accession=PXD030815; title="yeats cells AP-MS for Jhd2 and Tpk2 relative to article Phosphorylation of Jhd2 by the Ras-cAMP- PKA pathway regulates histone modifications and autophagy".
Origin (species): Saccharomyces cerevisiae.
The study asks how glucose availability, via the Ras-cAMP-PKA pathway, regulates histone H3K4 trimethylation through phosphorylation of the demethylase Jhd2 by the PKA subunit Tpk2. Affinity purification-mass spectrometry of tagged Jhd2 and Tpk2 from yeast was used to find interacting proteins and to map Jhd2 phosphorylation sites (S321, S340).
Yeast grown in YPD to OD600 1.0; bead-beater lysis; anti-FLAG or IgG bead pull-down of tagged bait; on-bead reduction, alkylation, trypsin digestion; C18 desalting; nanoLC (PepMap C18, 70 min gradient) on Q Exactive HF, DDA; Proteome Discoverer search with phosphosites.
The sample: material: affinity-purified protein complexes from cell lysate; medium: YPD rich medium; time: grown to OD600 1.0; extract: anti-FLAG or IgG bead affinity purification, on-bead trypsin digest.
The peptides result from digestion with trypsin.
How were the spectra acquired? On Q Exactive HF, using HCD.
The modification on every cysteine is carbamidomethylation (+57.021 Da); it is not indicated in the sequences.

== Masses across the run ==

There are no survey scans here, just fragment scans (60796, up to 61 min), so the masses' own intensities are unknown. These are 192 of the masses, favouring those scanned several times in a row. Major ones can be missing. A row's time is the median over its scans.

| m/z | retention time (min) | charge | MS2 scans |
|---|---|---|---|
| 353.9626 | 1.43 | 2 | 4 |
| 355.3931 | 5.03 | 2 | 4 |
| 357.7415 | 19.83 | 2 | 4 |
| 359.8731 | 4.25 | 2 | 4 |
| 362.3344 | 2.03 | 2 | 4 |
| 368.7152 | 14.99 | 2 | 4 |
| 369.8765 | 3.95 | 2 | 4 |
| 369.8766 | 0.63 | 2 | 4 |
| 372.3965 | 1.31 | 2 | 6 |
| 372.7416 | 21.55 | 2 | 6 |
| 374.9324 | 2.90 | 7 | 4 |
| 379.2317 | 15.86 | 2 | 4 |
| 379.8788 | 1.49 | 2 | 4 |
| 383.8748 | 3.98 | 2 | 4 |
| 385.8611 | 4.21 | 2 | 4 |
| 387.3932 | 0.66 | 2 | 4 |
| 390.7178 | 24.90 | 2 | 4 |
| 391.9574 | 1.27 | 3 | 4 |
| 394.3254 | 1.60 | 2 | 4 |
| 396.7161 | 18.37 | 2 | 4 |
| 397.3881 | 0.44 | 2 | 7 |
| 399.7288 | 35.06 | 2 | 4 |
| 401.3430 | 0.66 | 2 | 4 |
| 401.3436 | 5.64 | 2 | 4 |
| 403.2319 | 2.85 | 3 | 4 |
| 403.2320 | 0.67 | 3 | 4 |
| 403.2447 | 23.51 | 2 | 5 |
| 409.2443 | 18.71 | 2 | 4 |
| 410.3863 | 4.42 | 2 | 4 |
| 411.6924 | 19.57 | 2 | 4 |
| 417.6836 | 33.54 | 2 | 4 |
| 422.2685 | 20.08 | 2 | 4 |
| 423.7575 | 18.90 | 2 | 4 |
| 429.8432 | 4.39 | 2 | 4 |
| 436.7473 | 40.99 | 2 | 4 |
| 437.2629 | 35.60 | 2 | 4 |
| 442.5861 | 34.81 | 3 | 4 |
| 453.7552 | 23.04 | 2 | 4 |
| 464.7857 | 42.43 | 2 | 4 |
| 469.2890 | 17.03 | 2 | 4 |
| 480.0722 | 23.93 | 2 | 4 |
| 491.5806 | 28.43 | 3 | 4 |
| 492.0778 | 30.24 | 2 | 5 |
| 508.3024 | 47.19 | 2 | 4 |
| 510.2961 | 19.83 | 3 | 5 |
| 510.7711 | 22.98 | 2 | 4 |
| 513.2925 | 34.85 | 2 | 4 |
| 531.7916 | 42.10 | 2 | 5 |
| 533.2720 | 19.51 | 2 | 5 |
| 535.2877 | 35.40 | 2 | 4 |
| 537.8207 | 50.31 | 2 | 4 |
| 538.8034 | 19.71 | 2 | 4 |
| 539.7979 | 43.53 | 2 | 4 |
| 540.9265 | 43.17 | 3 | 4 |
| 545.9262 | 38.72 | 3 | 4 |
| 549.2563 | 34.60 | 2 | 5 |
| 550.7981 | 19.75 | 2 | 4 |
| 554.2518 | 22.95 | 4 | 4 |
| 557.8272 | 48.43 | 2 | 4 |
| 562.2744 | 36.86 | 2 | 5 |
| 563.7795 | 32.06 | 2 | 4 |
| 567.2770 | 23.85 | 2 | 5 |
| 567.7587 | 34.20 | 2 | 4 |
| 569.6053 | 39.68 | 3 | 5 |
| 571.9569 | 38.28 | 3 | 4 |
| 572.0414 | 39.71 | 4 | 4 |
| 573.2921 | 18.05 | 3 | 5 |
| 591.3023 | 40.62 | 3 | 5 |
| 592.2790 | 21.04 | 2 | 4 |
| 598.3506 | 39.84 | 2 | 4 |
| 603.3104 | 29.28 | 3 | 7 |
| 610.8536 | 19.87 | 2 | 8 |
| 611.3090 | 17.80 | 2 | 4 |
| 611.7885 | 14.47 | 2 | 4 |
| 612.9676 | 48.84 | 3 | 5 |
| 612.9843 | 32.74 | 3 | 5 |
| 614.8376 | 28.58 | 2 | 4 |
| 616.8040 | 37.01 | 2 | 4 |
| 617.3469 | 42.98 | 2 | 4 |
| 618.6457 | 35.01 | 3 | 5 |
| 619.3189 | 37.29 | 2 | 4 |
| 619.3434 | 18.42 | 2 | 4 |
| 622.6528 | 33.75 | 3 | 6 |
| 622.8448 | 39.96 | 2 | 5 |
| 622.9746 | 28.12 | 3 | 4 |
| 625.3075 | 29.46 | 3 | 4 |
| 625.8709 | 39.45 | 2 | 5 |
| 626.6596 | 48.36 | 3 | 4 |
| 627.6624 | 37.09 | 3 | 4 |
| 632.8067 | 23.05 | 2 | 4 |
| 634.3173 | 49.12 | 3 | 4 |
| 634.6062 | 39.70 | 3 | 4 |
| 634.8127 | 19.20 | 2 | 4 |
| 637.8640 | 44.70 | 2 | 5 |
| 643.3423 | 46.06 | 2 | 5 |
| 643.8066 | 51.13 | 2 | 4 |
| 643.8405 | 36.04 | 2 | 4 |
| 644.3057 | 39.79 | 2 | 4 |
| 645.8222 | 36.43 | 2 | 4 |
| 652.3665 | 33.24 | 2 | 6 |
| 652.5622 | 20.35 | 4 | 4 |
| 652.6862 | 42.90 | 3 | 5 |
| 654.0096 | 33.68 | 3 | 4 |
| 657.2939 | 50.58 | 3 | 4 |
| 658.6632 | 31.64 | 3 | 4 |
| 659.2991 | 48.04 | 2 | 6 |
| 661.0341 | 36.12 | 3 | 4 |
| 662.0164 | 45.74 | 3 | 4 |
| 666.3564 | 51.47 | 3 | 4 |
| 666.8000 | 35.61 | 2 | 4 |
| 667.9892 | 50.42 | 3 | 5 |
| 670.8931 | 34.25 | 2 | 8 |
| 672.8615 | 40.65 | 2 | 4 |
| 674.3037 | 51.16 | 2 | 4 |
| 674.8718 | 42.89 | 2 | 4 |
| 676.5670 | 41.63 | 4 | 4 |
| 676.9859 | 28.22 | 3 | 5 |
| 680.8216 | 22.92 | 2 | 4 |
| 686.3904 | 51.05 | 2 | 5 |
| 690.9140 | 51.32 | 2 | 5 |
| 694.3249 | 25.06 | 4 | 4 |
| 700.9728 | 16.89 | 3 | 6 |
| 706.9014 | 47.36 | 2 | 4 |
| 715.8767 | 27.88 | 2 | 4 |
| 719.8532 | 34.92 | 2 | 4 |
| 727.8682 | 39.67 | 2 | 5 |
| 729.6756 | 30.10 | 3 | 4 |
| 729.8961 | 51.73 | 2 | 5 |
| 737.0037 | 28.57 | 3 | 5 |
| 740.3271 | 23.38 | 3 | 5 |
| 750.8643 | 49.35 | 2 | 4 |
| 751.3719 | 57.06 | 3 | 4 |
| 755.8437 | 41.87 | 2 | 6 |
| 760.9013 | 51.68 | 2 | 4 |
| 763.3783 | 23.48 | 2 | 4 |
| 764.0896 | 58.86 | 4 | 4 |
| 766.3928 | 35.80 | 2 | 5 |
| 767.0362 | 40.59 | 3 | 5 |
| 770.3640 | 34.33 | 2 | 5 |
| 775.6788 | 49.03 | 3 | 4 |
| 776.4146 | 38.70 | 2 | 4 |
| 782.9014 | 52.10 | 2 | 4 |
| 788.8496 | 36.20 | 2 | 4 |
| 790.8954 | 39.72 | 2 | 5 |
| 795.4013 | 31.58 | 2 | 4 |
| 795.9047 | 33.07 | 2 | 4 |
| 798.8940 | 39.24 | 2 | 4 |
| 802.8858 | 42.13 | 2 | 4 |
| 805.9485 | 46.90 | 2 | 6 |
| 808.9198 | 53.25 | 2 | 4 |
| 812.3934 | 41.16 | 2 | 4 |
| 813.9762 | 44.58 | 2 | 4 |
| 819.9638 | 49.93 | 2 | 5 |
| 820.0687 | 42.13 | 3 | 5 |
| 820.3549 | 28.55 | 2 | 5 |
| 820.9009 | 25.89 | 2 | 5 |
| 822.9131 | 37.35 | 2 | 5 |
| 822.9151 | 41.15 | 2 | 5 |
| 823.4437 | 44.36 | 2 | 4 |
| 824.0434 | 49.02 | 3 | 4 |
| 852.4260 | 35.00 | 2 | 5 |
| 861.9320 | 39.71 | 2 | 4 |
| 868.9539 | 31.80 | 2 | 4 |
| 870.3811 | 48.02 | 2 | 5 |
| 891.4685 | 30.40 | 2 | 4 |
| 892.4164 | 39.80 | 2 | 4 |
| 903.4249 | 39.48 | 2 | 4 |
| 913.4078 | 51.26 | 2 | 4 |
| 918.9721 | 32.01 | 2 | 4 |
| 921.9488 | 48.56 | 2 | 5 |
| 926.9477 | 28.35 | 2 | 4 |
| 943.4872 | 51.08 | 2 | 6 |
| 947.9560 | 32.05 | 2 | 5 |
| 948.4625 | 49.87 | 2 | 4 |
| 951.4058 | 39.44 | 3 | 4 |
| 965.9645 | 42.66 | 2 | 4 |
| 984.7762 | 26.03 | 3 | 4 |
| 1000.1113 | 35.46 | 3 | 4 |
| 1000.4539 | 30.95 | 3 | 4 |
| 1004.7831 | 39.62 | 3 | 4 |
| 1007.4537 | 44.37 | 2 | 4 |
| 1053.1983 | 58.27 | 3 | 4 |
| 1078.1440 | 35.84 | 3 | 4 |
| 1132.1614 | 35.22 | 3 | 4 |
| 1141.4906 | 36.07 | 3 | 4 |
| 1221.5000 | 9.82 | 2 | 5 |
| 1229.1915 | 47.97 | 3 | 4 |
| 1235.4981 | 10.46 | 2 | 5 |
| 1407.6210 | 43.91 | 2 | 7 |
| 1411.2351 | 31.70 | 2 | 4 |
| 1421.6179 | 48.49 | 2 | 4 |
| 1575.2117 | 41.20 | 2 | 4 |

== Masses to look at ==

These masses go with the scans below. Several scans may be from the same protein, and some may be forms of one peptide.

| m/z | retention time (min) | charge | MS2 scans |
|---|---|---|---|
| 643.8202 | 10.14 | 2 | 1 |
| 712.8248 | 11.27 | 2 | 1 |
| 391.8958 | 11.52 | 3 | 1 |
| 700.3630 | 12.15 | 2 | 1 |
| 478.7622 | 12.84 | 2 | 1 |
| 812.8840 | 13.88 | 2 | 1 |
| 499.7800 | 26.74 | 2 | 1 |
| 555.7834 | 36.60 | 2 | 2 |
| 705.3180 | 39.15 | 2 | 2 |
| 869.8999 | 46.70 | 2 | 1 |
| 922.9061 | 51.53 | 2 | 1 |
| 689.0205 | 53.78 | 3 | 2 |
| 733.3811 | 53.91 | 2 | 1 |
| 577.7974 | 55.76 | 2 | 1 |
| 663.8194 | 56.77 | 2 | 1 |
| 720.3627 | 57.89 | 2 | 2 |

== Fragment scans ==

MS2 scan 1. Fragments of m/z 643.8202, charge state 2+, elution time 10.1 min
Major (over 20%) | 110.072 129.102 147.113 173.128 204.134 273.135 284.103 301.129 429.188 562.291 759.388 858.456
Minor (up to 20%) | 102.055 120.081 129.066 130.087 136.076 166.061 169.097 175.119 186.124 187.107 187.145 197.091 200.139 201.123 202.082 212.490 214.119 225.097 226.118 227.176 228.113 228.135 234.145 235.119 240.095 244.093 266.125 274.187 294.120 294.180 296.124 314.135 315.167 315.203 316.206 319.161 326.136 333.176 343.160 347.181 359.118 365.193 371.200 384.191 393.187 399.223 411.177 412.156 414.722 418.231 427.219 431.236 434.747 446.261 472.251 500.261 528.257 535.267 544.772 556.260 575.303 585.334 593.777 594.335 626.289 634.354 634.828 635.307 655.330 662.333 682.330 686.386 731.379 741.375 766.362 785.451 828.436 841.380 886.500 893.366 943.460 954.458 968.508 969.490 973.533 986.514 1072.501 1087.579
Suggested sequence: YHQVPSEIEGK - high, 99%
From: 1,3-beta-glucan synthase component FKS1 (FKS1, P38631) (or a close relative)
Assigned peaks:
| m/z | ion |
|---|---|
| 147.113 | y1 |
| 204.134 | y2 |
| 333.176 | y3 |
| 446.261 | y4 |
| 575.303 | y5 |
| 662.333 | y6 |
| 759.388 | y7 |
| 858.456 | y8 |
| 986.514 | y9 |
| 562.291 | y10²⁺ |
| 301.129 | b2 |
| 429.188 | b3 |
| 528.257 | b4 |
| 841.380 | b7 |
| 954.458 | b8 |
| 129.102 | y1-H2O |
| 130.087 | y1-NH3 |
| 186.124 | y2-H2O |
| 187.107 | y2-NH3 |
| 315.167 | y3-H2O |
| 741.375 | y7-H2O |
| 968.508 | y9-H2O |
| 969.490 | y9-NH3 |
| 411.177 | b3-H2O |
| 273.135 | a2 |
| 500.261 | a4 |
| 635.307 | p-NH3²⁺ |
| 200.139 | int QV-CO |
| 228.135 | int QV |
| 266.125 | int HQ |
| 296.124 | int PSE-H2O |
| 314.135 | int PSE |
| 365.193 | int HQV |
| 427.219 | int PSEI |
| 556.260 | int PSEIE |
| 102.055 | Imm-E |
| 110.072 | Imm-H |
| 136.076 | Imm-Y |

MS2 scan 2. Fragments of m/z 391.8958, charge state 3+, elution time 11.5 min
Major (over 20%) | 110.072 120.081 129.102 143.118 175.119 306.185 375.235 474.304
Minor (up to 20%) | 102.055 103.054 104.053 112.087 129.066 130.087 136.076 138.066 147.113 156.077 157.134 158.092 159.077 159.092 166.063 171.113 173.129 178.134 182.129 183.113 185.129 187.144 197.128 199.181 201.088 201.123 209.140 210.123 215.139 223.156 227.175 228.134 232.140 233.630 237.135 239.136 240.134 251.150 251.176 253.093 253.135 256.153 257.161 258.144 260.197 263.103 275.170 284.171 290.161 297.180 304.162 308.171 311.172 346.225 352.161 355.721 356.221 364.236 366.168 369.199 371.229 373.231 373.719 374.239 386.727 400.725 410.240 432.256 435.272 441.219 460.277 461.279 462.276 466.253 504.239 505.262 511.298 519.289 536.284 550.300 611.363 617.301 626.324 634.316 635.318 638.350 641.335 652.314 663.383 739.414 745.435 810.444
Suggested sequence: HLLAIDHVQK - high, 99%
From: 1,3-beta-glucan synthase component FKS1 (FKS1, P38631) (or a close relative)
Assigned peaks:
| m/z | ion |
|---|---|
| 147.113 | y1 |
| 275.170 | y2 |
| 374.239 | y3 |
| 511.298 | y4 |
| 256.153 | y4²⁺ |
| 626.324 | y5 |
| 739.414 | y6 |
| 810.444 | y7 |
| 462.276 | y8²⁺ |
| 251.150 | b2 |
| 364.236 | b3 |
| 435.272 | b4 |
| 663.383 | b6 |
| 400.725 | b7²⁺ |
| 129.102 | y1-H2O |
| 130.087 | y1-NH3 |
| 257.161 | y2-H2O |
| 258.144 | y2-NH3 |
| 346.225 | b3-H2O |
| 223.156 | a2 |
| 352.161 | int DHV |
| 110.072 | Imm-H |

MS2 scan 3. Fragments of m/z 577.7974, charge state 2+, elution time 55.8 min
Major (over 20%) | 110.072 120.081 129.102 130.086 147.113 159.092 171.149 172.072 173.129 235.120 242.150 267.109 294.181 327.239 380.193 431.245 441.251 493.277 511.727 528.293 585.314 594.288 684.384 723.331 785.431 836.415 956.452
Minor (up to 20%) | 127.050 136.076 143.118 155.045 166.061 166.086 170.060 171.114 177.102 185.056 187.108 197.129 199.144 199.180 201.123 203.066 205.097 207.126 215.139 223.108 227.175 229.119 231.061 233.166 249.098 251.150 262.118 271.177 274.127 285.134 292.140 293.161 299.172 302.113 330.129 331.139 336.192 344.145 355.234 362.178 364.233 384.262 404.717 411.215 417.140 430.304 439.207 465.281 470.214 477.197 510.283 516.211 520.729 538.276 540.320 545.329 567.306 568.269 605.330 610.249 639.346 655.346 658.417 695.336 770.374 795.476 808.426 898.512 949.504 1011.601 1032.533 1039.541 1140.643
Suggested sequence: VVWDDVFFK - high, 98%
From: 1,3-beta-glucan synthase component FKS1 (FKS1, P38631)
Assigned peaks:
| m/z | ion |
|---|---|
| 147.113 | y1 |
| 294.181 | y2 |
| 441.251 | y3 |
| 540.320 | y4 |
| 655.346 | y5 |
| 770.374 | y6 |
| 956.452 | y7 |
| 199.144 | b2 |
| 129.102 | y1-H2O |
| 130.086 | y1-NH3 |
| 470.214 | y7-NH3²⁺ |
| 171.149 | a2 |
| 330.129 | int DDV |
| 417.140 | int WDD |
| 477.197 | int DDVF |
| 516.211 | int VWDD |
| 120.081 | Imm-F |
| 159.092 | Imm-W |

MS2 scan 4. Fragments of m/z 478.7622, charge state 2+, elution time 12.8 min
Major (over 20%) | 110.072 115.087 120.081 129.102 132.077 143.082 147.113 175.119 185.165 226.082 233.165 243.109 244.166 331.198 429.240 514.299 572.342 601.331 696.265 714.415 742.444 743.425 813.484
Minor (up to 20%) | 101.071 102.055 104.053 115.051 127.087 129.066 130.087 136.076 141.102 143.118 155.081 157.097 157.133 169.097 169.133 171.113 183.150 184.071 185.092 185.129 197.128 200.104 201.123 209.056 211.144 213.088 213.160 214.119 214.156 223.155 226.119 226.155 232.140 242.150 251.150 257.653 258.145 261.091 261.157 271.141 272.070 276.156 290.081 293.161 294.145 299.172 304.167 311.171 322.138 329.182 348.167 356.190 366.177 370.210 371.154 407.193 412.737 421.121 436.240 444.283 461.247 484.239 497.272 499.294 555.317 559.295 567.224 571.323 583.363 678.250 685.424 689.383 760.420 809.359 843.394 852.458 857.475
Suggested sequence: NQLSPLER - high, 98%
From: 1,3-beta-glucan synthase component FKS1 (FKS1, P38631)
Assigned peaks:
| m/z | ion |
|---|---|
| 175.119 | y1 |
| 514.299 | y4 |
| 257.653 | y4²⁺ |
| 601.331 | y5 |
| 714.415 | y6 |
| 243.109 | b2 |
| 356.190 | b3 |
| 497.272 | y4-NH3 |
| 412.737 | y7-H2O²⁺ |
| 226.082 | b2-NH3 |
| 101.071 | Imm-Q |
| 102.055 | Imm-E |

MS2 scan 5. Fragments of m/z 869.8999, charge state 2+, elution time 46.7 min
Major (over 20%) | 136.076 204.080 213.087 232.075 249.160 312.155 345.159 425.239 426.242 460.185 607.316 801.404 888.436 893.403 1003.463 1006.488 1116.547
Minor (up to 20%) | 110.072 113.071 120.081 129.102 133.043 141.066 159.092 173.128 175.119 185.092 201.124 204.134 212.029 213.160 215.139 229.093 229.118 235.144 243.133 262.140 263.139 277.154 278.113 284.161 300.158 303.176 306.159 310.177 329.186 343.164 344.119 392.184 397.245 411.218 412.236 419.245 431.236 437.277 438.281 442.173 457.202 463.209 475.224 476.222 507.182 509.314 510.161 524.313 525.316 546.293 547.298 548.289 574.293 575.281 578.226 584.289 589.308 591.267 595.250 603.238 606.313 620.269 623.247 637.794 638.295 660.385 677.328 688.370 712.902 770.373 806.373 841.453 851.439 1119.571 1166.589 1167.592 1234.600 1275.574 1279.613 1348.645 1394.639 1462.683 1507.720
Suggested sequence: CALDYLDSPLCQQR - high, 99%
From: 1,3-beta-glucan synthase component FKS1 (FKS1, P38631)
Assigned peaks:
| m/z | ion |
|---|---|
| 175.119 | y1 |
| 303.176 | y2 |
| 431.236 | y3 |
| 591.267 | y4 |
| 801.404 | y6 |
| 888.436 | y7 |
| 1003.463 | y8 |
| 1116.547 | y9 |
| 1279.613 | y10 |
| 1394.639 | y11 |
| 1507.720 | y12 |
| 232.075 | b2 |
| 345.159 | b3 |
| 460.185 | b4 |
| 623.247 | b5 |
| 442.173 | b4-H2O |
| 133.043 | a1 |
| 204.080 | a2 |
| 595.250 | a5 |
| 300.158 | int ALD |
| 392.184 | int LDY |
| 136.076 | Imm-Y |

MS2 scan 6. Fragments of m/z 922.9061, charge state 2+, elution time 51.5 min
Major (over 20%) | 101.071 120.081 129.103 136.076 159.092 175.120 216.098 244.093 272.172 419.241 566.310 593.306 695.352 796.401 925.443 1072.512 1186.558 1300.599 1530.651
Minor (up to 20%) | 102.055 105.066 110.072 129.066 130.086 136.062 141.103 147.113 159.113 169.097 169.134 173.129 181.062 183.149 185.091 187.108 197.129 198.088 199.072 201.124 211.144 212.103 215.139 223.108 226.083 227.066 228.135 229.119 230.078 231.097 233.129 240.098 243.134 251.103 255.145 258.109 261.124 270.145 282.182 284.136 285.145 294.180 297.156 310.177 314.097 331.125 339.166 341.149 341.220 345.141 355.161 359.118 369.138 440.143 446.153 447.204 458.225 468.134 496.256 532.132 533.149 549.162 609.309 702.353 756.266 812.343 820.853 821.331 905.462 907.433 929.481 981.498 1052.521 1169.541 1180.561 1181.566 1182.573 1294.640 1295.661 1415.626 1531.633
Suggested sequence: VSQDDNNFETEFFPR - high, 99%
From: 1,3-beta-glucan synthase component FKS1 (FKS1, P38631) (or a close relative)
Assigned peaks:
| m/z | ion |
|---|---|
| 175.120 | y1 |
| 272.172 | y2 |
| 419.241 | y3 |
| 566.310 | y4 |
| 695.352 | y5 |
| 796.401 | y6 |
| 925.443 | y7 |
| 1072.512 | y8 |
| 1186.558 | y9 |
| 1300.599 | y10 |
| 1415.626 | y11 |
| 1530.651 | y12 |
| 187.108 | b2 |
| 255.145 | y2-NH3 |
| 907.433 | y7-H2O |
| 820.853 | y13-H2O²⁺ |
| 169.097 | b2-H2O |
| 297.156 | b3-H2O |
| 159.113 | a2 |
| 198.088 | int SQ-H2O |
| 216.098 | int SQ |
| 230.078 | int DN |
| 231.097 | int ET |
| 244.093 | int QD |
| 331.125 | int SQD |
| 359.118 | int QDD |
| 446.153 | int SQDD |
| 101.071 | Imm-Q |
| 102.055 | Imm-E |
| 120.081 | Imm-F |

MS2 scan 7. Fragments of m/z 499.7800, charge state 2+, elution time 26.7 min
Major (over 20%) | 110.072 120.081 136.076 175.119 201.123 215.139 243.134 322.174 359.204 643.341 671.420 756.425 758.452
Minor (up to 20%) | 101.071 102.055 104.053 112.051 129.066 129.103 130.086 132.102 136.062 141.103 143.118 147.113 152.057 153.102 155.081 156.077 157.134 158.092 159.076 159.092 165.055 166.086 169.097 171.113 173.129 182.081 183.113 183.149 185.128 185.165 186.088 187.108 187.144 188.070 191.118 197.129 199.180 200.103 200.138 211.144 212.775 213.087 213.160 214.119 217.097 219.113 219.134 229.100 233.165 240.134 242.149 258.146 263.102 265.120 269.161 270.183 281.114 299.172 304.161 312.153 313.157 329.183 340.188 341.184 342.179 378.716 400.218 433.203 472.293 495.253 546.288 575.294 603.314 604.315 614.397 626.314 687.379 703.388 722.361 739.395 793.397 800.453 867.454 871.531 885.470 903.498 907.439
Suggested sequence: IELPLEER - high, 99%
From: 1,3-beta-glucan synthase component FKS1 (FKS1, P38631)
Assigned peaks:
| m/z | ion |
|---|---|
| 175.119 | y1 |
| 304.161 | y2 |
| 433.203 | y3 |
| 546.288 | y4 |
| 643.341 | y5 |
| 322.174 | y5²⁺ |
| 756.425 | y6 |
| 378.716 | y6²⁺ |
| 885.470 | y7 |
| 243.134 | b2 |
| 158.092 | y1-NH3 |
| 626.314 | y5-NH3 |
| 739.395 | y6-NH3 |
| 867.454 | y7-H2O |
| 215.139 | a2 |
| 340.188 | int ELP |
| 102.055 | Imm-E |

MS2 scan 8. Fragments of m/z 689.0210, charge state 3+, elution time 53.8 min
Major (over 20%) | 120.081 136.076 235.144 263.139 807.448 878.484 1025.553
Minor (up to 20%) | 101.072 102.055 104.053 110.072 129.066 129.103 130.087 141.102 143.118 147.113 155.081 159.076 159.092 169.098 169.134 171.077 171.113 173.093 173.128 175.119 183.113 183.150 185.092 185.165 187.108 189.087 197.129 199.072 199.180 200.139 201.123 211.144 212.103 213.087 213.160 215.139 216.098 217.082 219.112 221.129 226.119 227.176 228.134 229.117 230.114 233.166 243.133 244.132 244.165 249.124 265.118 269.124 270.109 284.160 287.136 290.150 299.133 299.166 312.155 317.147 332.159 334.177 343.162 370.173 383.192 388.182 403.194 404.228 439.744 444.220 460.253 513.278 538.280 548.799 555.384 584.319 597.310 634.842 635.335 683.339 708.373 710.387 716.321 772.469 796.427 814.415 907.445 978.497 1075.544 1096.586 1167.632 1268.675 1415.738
Suggested sequence: YVASQTFTAAFAPLHGLDR - high, 99%
From: 1,3-beta-glucan synthase component FKS1 (FKS1, P38631)
Assigned peaks:
| m/z | ion |
|---|---|
| 175.119 | y1 |
| 290.150 | y2 |
| 460.253 | y4 |
| 597.310 | y5 |
| 710.387 | y6 |
| 807.448 | y7 |
| 404.228 | y7²⁺ |
| 878.484 | y8 |
| 439.744 | y8²⁺ |
| 1025.553 | y9 |
| 513.278 | y9²⁺ |
| 1096.586 | y10 |
| 548.799 | y10²⁺ |
| 1167.632 | y11 |
| 584.319 | y11²⁺ |
| 1268.675 | y12 |
| 634.842 | y12²⁺ |
| 1415.738 | y13 |
| 708.373 | y13²⁺ |
| 263.139 | b2 |
| 334.177 | b3 |
| 814.415 | y15-NH3²⁺ |
| 403.194 | b4-H2O |
| 235.144 | a2 |
| 683.339 | p-NH3³⁺ |
| 141.102 | int AP-CO |
| 143.118 | int VA-CO |
| 155.081 | int TA-H2O |
| 159.076 | int AS |
| 169.098 | int AP |
| 171.113 | int VA |
| 173.093 | int TA |
| 183.150 | int PL-CO |
| 201.123 | int LD-CO |
| 211.144 | int PL |
| 212.103 | int QT-H2O |
| 216.098 | int SQ |
| 219.112 | int AF |
| 221.129 | int TF-CO |
| 229.117 | int LD |
| 230.114 | int QT |
| 249.124 | int TF |
| 269.124 | int ASQ-H2O |
| 287.136 | int ASQ |
| 299.133 | int SQT-H2O |
| 317.147 | int SQT |
| 388.182 | int ASQT |
| 101.072 | Imm-Q |
| 110.072 | Imm-H |
| 120.081 | Imm-F |
| 136.076 | Imm-Y |

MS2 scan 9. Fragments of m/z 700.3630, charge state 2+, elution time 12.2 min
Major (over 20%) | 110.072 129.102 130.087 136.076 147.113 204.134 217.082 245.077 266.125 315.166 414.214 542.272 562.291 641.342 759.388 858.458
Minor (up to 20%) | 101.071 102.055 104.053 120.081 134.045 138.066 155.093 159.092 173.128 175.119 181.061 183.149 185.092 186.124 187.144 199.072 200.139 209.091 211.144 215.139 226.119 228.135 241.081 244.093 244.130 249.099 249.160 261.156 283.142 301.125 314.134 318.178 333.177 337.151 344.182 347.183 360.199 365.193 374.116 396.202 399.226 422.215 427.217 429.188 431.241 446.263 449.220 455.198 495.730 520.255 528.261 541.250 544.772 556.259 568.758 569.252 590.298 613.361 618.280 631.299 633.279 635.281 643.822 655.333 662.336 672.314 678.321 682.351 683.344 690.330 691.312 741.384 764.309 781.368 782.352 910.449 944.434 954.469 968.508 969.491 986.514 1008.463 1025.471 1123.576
Against scan 1, this peptide measures about 113.09 Da heavier. The peaks in common include that scan's y2, y3, y4, y6, y7, y8, y9 and y10²⁺. Moved by the same mass: that scan's b2 to 414.214 (b3 here), b3 to 542.272 (b4 here), b4 to 641.342 (b5 here), b7 to 954.469 (b8 here).
Suggested sequence: LYHQVPSEIEGK - high, 99%
From: 1,3-beta-glucan synthase component FKS1 (FKS1, P38631) (or a close relative)
Assigned peaks:
| m/z | ion |
|---|---|
| 147.113 | y1 |
| 204.134 | y2 |
| 333.177 | y3 |
| 446.263 | y4 |
| 662.336 | y6 |
| 759.388 | y7 |
| 858.458 | y8 |
| 986.514 | y9 |
| 1123.576 | y10 |
| 562.291 | y10²⁺ |
| 643.822 | y11²⁺ |
| 414.214 | b3 |
| 542.272 | b4 |
| 641.342 | b5 |
| 954.469 | b8 |
| 129.102 | y1-H2O |
| 130.087 | y1-NH3 |
| 186.124 | y2-H2O |
| 315.166 | y3-H2O |
| 741.384 | y7-H2O |
| 968.508 | y9-H2O |
| 969.491 | y9-NH3 |
| 396.202 | b3-H2O |
| 249.160 | a2 |
| 185.092 | int PS |
| 199.072 | int SE-H2O |
| 200.139 | int QV-CO |
| 217.082 | int SE |
| 228.135 | int QV |
| 266.125 | int HQ |
| 314.134 | int PSE |
| 365.193 | int HQV |
| 427.217 | int PSEI |
| 429.188 | int YHQ |
| 556.259 | int PSEIE |
| 101.071 | Imm-Q |
| 102.055 | Imm-E |
| 110.072 | Imm-H |
| 136.076 | Imm-Y |

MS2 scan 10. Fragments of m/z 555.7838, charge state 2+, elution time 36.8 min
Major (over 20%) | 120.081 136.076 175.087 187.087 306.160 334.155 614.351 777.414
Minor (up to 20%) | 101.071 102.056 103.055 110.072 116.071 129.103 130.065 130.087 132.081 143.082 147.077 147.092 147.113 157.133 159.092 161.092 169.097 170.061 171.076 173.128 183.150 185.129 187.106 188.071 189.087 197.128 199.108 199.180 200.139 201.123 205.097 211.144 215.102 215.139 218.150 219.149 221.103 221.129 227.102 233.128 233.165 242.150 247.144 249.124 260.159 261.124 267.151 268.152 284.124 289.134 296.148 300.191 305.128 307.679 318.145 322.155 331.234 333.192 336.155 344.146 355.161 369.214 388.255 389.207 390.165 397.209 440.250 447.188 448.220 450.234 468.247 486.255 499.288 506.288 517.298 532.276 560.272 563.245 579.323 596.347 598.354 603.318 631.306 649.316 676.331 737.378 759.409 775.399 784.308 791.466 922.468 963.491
Suggested sequence: FWYPEGIAK - high, 99%
From: 1,3-beta-glucan synthase component FKS1 (FKS1, P38631) (or a close relative)
Assigned peaks:
| m/z | ion |
|---|---|
| 147.113 | y1 |
| 218.150 | y2 |
| 331.234 | y3 |
| 388.255 | y4 |
| 517.298 | y5 |
| 614.351 | y6 |
| 307.679 | y6²⁺ |
| 777.414 | y7 |
| 389.207 | y7²⁺ |
| 963.491 | y8 |
| 334.155 | b2 |
| 129.103 | y1-H2O |
| 130.087 | y1-NH3 |
| 200.139 | y2-H2O |
| 201.123 | y2-NH3 |
| 499.288 | y5-H2O |
| 759.409 | y7-H2O |
| 306.160 | a2 |
| 157.133 | int IA-CO |
| 185.129 | int IA |
| 199.108 | int PE-CO |
| 227.102 | int PE |
| 233.128 | int YP-CO |
| 242.150 | int GIA |
| 261.124 | int YP |
| 284.124 | int PEG |
| 390.165 | int YPE |
| 397.209 | int PEGI |
| 447.188 | int YPEG |
| 468.247 | int PEGIA |
| 102.056 | Imm-E |
| 120.081 | Imm-F |
| 136.076 | Imm-Y |
| 159.092 | Imm-W |

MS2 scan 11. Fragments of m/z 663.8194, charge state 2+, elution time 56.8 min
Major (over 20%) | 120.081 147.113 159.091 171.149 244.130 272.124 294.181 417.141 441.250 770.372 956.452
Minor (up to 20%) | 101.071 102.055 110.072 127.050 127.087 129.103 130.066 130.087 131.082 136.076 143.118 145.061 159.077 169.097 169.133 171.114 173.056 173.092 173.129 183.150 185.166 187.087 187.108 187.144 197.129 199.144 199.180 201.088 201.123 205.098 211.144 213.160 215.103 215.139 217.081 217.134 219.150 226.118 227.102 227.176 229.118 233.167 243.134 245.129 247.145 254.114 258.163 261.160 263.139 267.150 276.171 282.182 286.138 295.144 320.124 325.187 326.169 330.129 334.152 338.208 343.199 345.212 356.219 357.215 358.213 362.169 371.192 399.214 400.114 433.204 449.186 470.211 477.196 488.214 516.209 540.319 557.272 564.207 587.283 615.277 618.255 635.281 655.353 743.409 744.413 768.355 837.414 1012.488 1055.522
Relative to scan 3, the neutral mass is about 172.04 Da heavier. Shared peaks include scan 3's y1, y2, y3, y4, y6 and y7. Shifted by that mass: that scan's b2 to 371.192 (b4 here).
Suggested sequence: GDVVWDDVFFK - high, 99%
From: 1,3-beta-glucan synthase component FKS1 (FKS1, P38631)
Assigned peaks:
| m/z | ion |
|---|---|
| 147.113 | y1 |
| 294.181 | y2 |
| 441.250 | y3 |
| 540.319 | y4 |
| 770.372 | y6 |
| 956.452 | y7 |
| 1055.522 | y8 |
| 173.056 | b2 |
| 272.124 | b3 |
| 371.192 | b4 |
| 557.272 | b5 |
| 129.103 | y1-H2O |
| 130.087 | y1-NH3 |
| 276.171 | y2-H2O |
| 254.114 | b3-H2O |
| 145.061 | a2 |
| 244.130 | a3 |
| 343.199 | a4 |
| 171.149 | int VV-CO |
| 187.108 | int DV-CO |
| 199.144 | int VV |
| 215.103 | int DV |
| 219.150 | int VF-CO |
| 247.145 | int VF |
| 267.150 | int FF-CO |
| 295.144 | int FF |
| 330.129 | int DDV |
| 362.169 | int DVF |
| 417.141 | int WDD |
| 477.196 | int DDVF |
| 516.209 | int VWDD |
| 120.081 | Imm-F |
| 159.091 | Imm-W |

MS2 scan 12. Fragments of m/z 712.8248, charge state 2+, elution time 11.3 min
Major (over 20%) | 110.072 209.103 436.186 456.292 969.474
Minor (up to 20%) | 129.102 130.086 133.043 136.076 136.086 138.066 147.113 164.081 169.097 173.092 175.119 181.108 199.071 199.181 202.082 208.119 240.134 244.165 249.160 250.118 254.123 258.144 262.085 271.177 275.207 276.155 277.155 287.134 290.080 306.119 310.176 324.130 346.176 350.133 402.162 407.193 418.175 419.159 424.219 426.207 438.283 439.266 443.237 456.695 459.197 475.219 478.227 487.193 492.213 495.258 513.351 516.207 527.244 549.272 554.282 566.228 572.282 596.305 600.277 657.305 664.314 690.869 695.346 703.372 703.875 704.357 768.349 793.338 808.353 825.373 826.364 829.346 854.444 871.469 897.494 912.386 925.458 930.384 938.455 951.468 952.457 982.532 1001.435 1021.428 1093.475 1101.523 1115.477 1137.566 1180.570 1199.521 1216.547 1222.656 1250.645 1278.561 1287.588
Suggested sequence: HADYIGGDTANYK - high, 99%
From: 1,3-beta-glucan synthase component FKS1 (FKS1, P38631) (or a close relative)
Assigned peaks:
| m/z | ion |
|---|---|
| 147.113 | y1 |
| 310.176 | y2 |
| 424.219 | y3 |
| 495.258 | y4 |
| 596.305 | y5 |
| 768.349 | y7 |
| 825.373 | y8 |
| 938.455 | y9 |
| 1101.523 | y10 |
| 1216.547 | y11 |
| 1287.588 | y12 |
| 209.103 | b2 |
| 324.130 | b3 |
| 487.193 | b4 |
| 600.277 | b5 |
| 657.305 | b6 |
| 829.346 | b8 |
| 930.384 | b9 |
| 1001.435 | b10 |
| 1115.477 | b11 |
| 129.102 | y1-H2O |
| 130.086 | y1-NH3 |
| 407.193 | y3-NH3 |
| 478.227 | y4-NH3 |
| 808.353 | y8-NH3 |
| 1199.521 | y11-NH3 |
| 306.119 | b3-H2O |
| 912.386 | b9-H2O |
| 456.695 | b9-H2O²⁺ |
| 492.213 | b10-H2O²⁺ |
| 181.108 | a2 |
| 459.197 | a4 |
| 572.282 | a5 |
| 287.134 | int TAN |
| 350.133 | int ADY |
| 402.162 | int DTAN |
| 110.072 | Imm-H |
| 136.076 | Imm-Y |

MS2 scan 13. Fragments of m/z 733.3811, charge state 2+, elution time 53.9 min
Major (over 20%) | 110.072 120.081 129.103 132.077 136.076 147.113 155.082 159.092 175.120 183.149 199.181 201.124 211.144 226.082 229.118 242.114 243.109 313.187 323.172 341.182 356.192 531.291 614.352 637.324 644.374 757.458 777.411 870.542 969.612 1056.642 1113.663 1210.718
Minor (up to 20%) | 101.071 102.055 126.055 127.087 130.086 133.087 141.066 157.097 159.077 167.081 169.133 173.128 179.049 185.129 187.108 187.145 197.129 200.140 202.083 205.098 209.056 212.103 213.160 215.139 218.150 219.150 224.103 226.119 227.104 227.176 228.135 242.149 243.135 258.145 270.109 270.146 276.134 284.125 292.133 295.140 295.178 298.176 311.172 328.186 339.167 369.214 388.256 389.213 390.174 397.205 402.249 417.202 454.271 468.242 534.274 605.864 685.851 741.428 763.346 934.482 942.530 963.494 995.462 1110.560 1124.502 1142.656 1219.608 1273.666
Against scan 10, this peptide measures about 355.19 Da heavier. Shared peaks include scan 10's y1, y2, y4, y6, y7, y7²⁺ and y8.
Suggested sequence: NQLFWYPEGIAK - fairly high, 90%
From: 1,3-beta-glucan synthase component FKS1 (FKS1, P38631) (or a close relative)
Assigned peaks:
| m/z | ion |
|---|---|
| 147.113 | y1 |
| 218.150 | y2 |
| 388.256 | y4 |
| 614.352 | y6 |
| 777.411 | y7 |
| 389.213 | y7²⁺ |
| 963.494 | y8 |
| 1110.560 | y9 |
| 243.109 | b2 |
| 356.192 | b3 |
| 129.103 | y1-H2O |
| 130.086 | y1-NH3 |
| 200.140 | y2-H2O |
| 201.124 | y2-NH3 |
| 226.082 | b2-NH3 |
| 339.167 | b3-NH3 |
| 242.149 | int GIA |
| 284.125 | int PEG |
| 397.205 | int PEGI |
| 468.242 | int PEGIA |
| 101.071 | Imm-Q |
| 102.055 | Imm-E |
| 120.081 | Imm-F |
| 136.076 | Imm-Y |
| 159.092 | Imm-W |

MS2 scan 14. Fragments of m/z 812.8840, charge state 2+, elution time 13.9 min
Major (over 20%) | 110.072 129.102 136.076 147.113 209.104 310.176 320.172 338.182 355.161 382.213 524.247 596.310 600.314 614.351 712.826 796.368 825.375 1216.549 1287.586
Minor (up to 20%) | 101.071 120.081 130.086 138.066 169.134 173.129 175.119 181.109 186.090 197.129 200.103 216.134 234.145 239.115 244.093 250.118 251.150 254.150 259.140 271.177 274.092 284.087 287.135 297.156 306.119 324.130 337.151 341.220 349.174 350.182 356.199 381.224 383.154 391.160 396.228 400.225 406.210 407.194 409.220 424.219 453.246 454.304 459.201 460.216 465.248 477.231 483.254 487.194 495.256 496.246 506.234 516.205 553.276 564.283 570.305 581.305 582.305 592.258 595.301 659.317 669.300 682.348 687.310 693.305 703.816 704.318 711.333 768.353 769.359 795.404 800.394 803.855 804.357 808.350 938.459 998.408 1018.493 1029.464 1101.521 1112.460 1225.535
Compared with scan 12, the neutral mass is about 200.12 Da heavier. The peaks in common include that scan's y4, y5, y7, y8, y9, y10, y11 and y12. Shifted by that mass: that scan's b2 to 409.220 (b4 here), b3 to 524.247 (b5 here), b4 to 687.310 (b6 here), b5 to 800.394 (b7 here), b8 to 1029.464 (b10 here).
Suggested sequence: SLHADYIGGDTANYK - high, 99%
From: 1,3-beta-glucan synthase component FKS1 (FKS1, P38631) (or a close relative)
Assigned peaks:
| m/z | ion |
|---|---|
| 147.113 | y1 |
| 310.176 | y2 |
| 424.219 | y3 |
| 495.256 | y4 |
| 596.310 | y5 |
| 711.333 | y6 |
| 768.353 | y7 |
| 825.375 | y8 |
| 938.459 | y9 |
| 1101.521 | y10 |
| 1216.549 | y11 |
| 1287.586 | y12 |
| 712.826 | y13²⁺ |
| 338.182 | b3 |
| 409.220 | b4 |
| 524.247 | b5 |
| 687.310 | b6 |
| 800.394 | b7 |
| 1029.464 | b10 |
| 129.102 | y1-H2O |
| 130.086 | y1-NH3 |
| 406.210 | y3-H2O |
| 407.194 | y3-NH3 |
| 808.350 | y8-NH3 |
| 703.816 | y13-H2O²⁺ |
| 704.318 | y13-NH3²⁺ |
| 320.172 | b3-H2O |
| 506.234 | b5-H2O |
| 669.300 | b6-H2O |
| 173.129 | a2 |
| 381.224 | a4 |
| 659.317 | a6 |
| 181.109 | int HA-CO |
| 209.104 | int HA |
| 251.150 | int LH |
| 287.135 | int TAN |
| 324.130 | int HAD |
| 487.194 | int HADY |
| 110.072 | Imm-H |
| 136.076 | Imm-Y |

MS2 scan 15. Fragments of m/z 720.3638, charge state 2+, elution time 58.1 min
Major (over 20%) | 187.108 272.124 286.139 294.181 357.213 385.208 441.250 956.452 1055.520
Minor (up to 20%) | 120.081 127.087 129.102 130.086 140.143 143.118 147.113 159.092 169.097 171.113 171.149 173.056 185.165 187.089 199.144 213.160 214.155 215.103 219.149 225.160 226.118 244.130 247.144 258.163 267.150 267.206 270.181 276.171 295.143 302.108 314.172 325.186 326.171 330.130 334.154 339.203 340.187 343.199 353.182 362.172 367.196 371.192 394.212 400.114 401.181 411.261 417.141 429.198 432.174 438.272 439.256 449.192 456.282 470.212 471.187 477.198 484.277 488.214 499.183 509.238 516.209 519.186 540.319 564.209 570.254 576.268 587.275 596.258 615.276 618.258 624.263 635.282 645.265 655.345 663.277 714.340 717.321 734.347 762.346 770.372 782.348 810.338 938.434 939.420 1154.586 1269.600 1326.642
Relative to scan 11, the neutral mass is about 113.09 Da heavier. The peaks in common include scan 11's y1, y2, y3, y4, y6, y7 and y8. Moved by the same mass: that scan's b2 to 286.139 (b3 here), b3 to 385.208 (b4 here), b4 to 484.277 (b5 here).
Suggested sequence: LGDVVWDDVFFK - high, 99%
From: 1,3-beta-glucan synthase component FKS1 (FKS1, P38631)
Assigned peaks:
| m/z | ion |
|---|---|
| 147.113 | y1 |
| 294.181 | y2 |
| 441.250 | y3 |
| 540.319 | y4 |
| 655.345 | y5 |
| 770.372 | y6 |
| 956.452 | y7 |
| 1055.520 | y8 |
| 1154.586 | y9 |
| 1326.642 | y11 |
| 171.113 | b2 |
| 286.139 | b3 |
| 385.208 | b4 |
| 484.277 | b5 |
| 129.102 | y1-H2O |
| 130.086 | y1-NH3 |
| 276.171 | y2-H2O |
| 938.434 | y7-H2O |
| 939.420 | y7-NH3 |
| 470.212 | y7-NH3²⁺ |
| 367.196 | b4-H2O |
| 143.118 | a2 |
| 357.213 | a4 |
| 456.282 | a5 |
| 171.149 | int VV-CO |
| 173.056 | int GD |
| 187.108 | int DV-CO |
| 199.144 | int VV |
| 215.103 | int DV |
| 219.149 | int VF-CO |
| 247.144 | int VF |
| 267.150 | int FF-CO |
| 272.124 | int GDV |
| 295.143 | int FF |
| 314.172 | int DVV |
| 330.130 | int DDV |
| 362.172 | int DVF |
| 371.192 | int GDVV |
| 394.212 | int VFF |
| 401.181 | int VWD |
| 417.141 | int WDD |
| 477.198 | int DDVF |
| 509.238 | int DVFF |
| 516.209 | int VWDD |
| 120.081 | Imm-F |
| 159.092 | Imm-W |

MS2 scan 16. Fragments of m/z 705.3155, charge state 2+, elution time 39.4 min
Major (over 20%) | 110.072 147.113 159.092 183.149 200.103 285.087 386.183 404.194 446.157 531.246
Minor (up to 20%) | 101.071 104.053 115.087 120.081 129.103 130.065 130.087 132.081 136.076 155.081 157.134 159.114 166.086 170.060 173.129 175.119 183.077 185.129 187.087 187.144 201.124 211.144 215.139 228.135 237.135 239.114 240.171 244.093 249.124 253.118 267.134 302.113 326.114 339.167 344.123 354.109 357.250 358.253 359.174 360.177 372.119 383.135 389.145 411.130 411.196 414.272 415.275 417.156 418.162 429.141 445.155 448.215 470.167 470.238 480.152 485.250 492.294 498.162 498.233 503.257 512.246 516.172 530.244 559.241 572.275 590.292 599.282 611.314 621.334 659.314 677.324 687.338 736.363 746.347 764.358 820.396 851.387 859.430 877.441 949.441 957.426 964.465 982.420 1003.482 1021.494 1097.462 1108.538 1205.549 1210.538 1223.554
Suggested sequence: AQLDMDDEIGFR - fairly high, 90%
From: 1,3-beta-glucan synthase component FKS1 (FKS1, P38631) (or a close relative)
Assigned peaks:
| m/z | ion |
|---|---|
| 175.119 | y1 |
| 492.294 | y4 |
| 621.334 | y5 |
| 736.363 | y6 |
| 851.387 | y7 |
| 982.420 | y8 |
| 1097.462 | y9 |
| 1210.538 | y10 |
| 200.103 | b2 |
| 360.177 | y6-NH3²⁺ |
| 183.077 | b2-NH3 |
| 101.071 | Imm-Q |
| 104.053 | Imm-M |
| 120.081 | Imm-F |

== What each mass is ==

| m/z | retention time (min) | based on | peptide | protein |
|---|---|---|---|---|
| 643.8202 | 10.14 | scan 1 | YHQVPSEIEGK | FKS1 (or a close relative) |
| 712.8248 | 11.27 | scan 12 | HADYIGGDTANYK | FKS1 (or a close relative) |
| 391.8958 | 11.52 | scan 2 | HLLAIDHVQK | FKS1 (or a close relative) |
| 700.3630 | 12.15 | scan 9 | LYHQVPSEIEGK | FKS1 (or a close relative) |
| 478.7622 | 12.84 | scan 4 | NQLSPLER | FKS1 |
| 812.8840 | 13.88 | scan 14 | SLHADYIGGDTANYK | FKS1 (or a close relative) |
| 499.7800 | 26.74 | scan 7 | IELPLEER | FKS1 |
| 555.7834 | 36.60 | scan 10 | FWYPEGIAK | FKS1 (or a close relative) |
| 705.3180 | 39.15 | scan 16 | AQLDMDDEIGFR | FKS1 (or a close relative) |
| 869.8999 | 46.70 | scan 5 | CALDYLDSPLCQQR | FKS1 |
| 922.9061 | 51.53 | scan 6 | VSQDDNNFETEFFPR | FKS1 (or a close relative) |
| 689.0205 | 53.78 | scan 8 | YVASQTFTAAFAPLHGLDR | FKS1 |
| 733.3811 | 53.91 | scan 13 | NQLFWYPEGIAK | FKS1 (or a close relative) |
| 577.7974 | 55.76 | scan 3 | VVWDDVFFK | FKS1 |
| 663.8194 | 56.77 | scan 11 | GDVVWDDVFFK | FKS1 |
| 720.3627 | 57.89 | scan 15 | LGDVVWDDVFFK | FKS1 |

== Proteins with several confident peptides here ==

- Scans 1, 2, 3, 4, 5, 6, 7, 8, 9, 10, 11, 12, 13, 14, 15 and 16: 16 peptides of 1,3-beta-glucan synthase component FKS1 (FKS1, P38631). These scans cover residues 208-222, 228-239, 294-301, 331-344, 394-405, 415-422, 426-437, 600-618, 765-774, 776-787 and 797-811 of its 1876 residues. 9 of the peptides could also come from a close relative.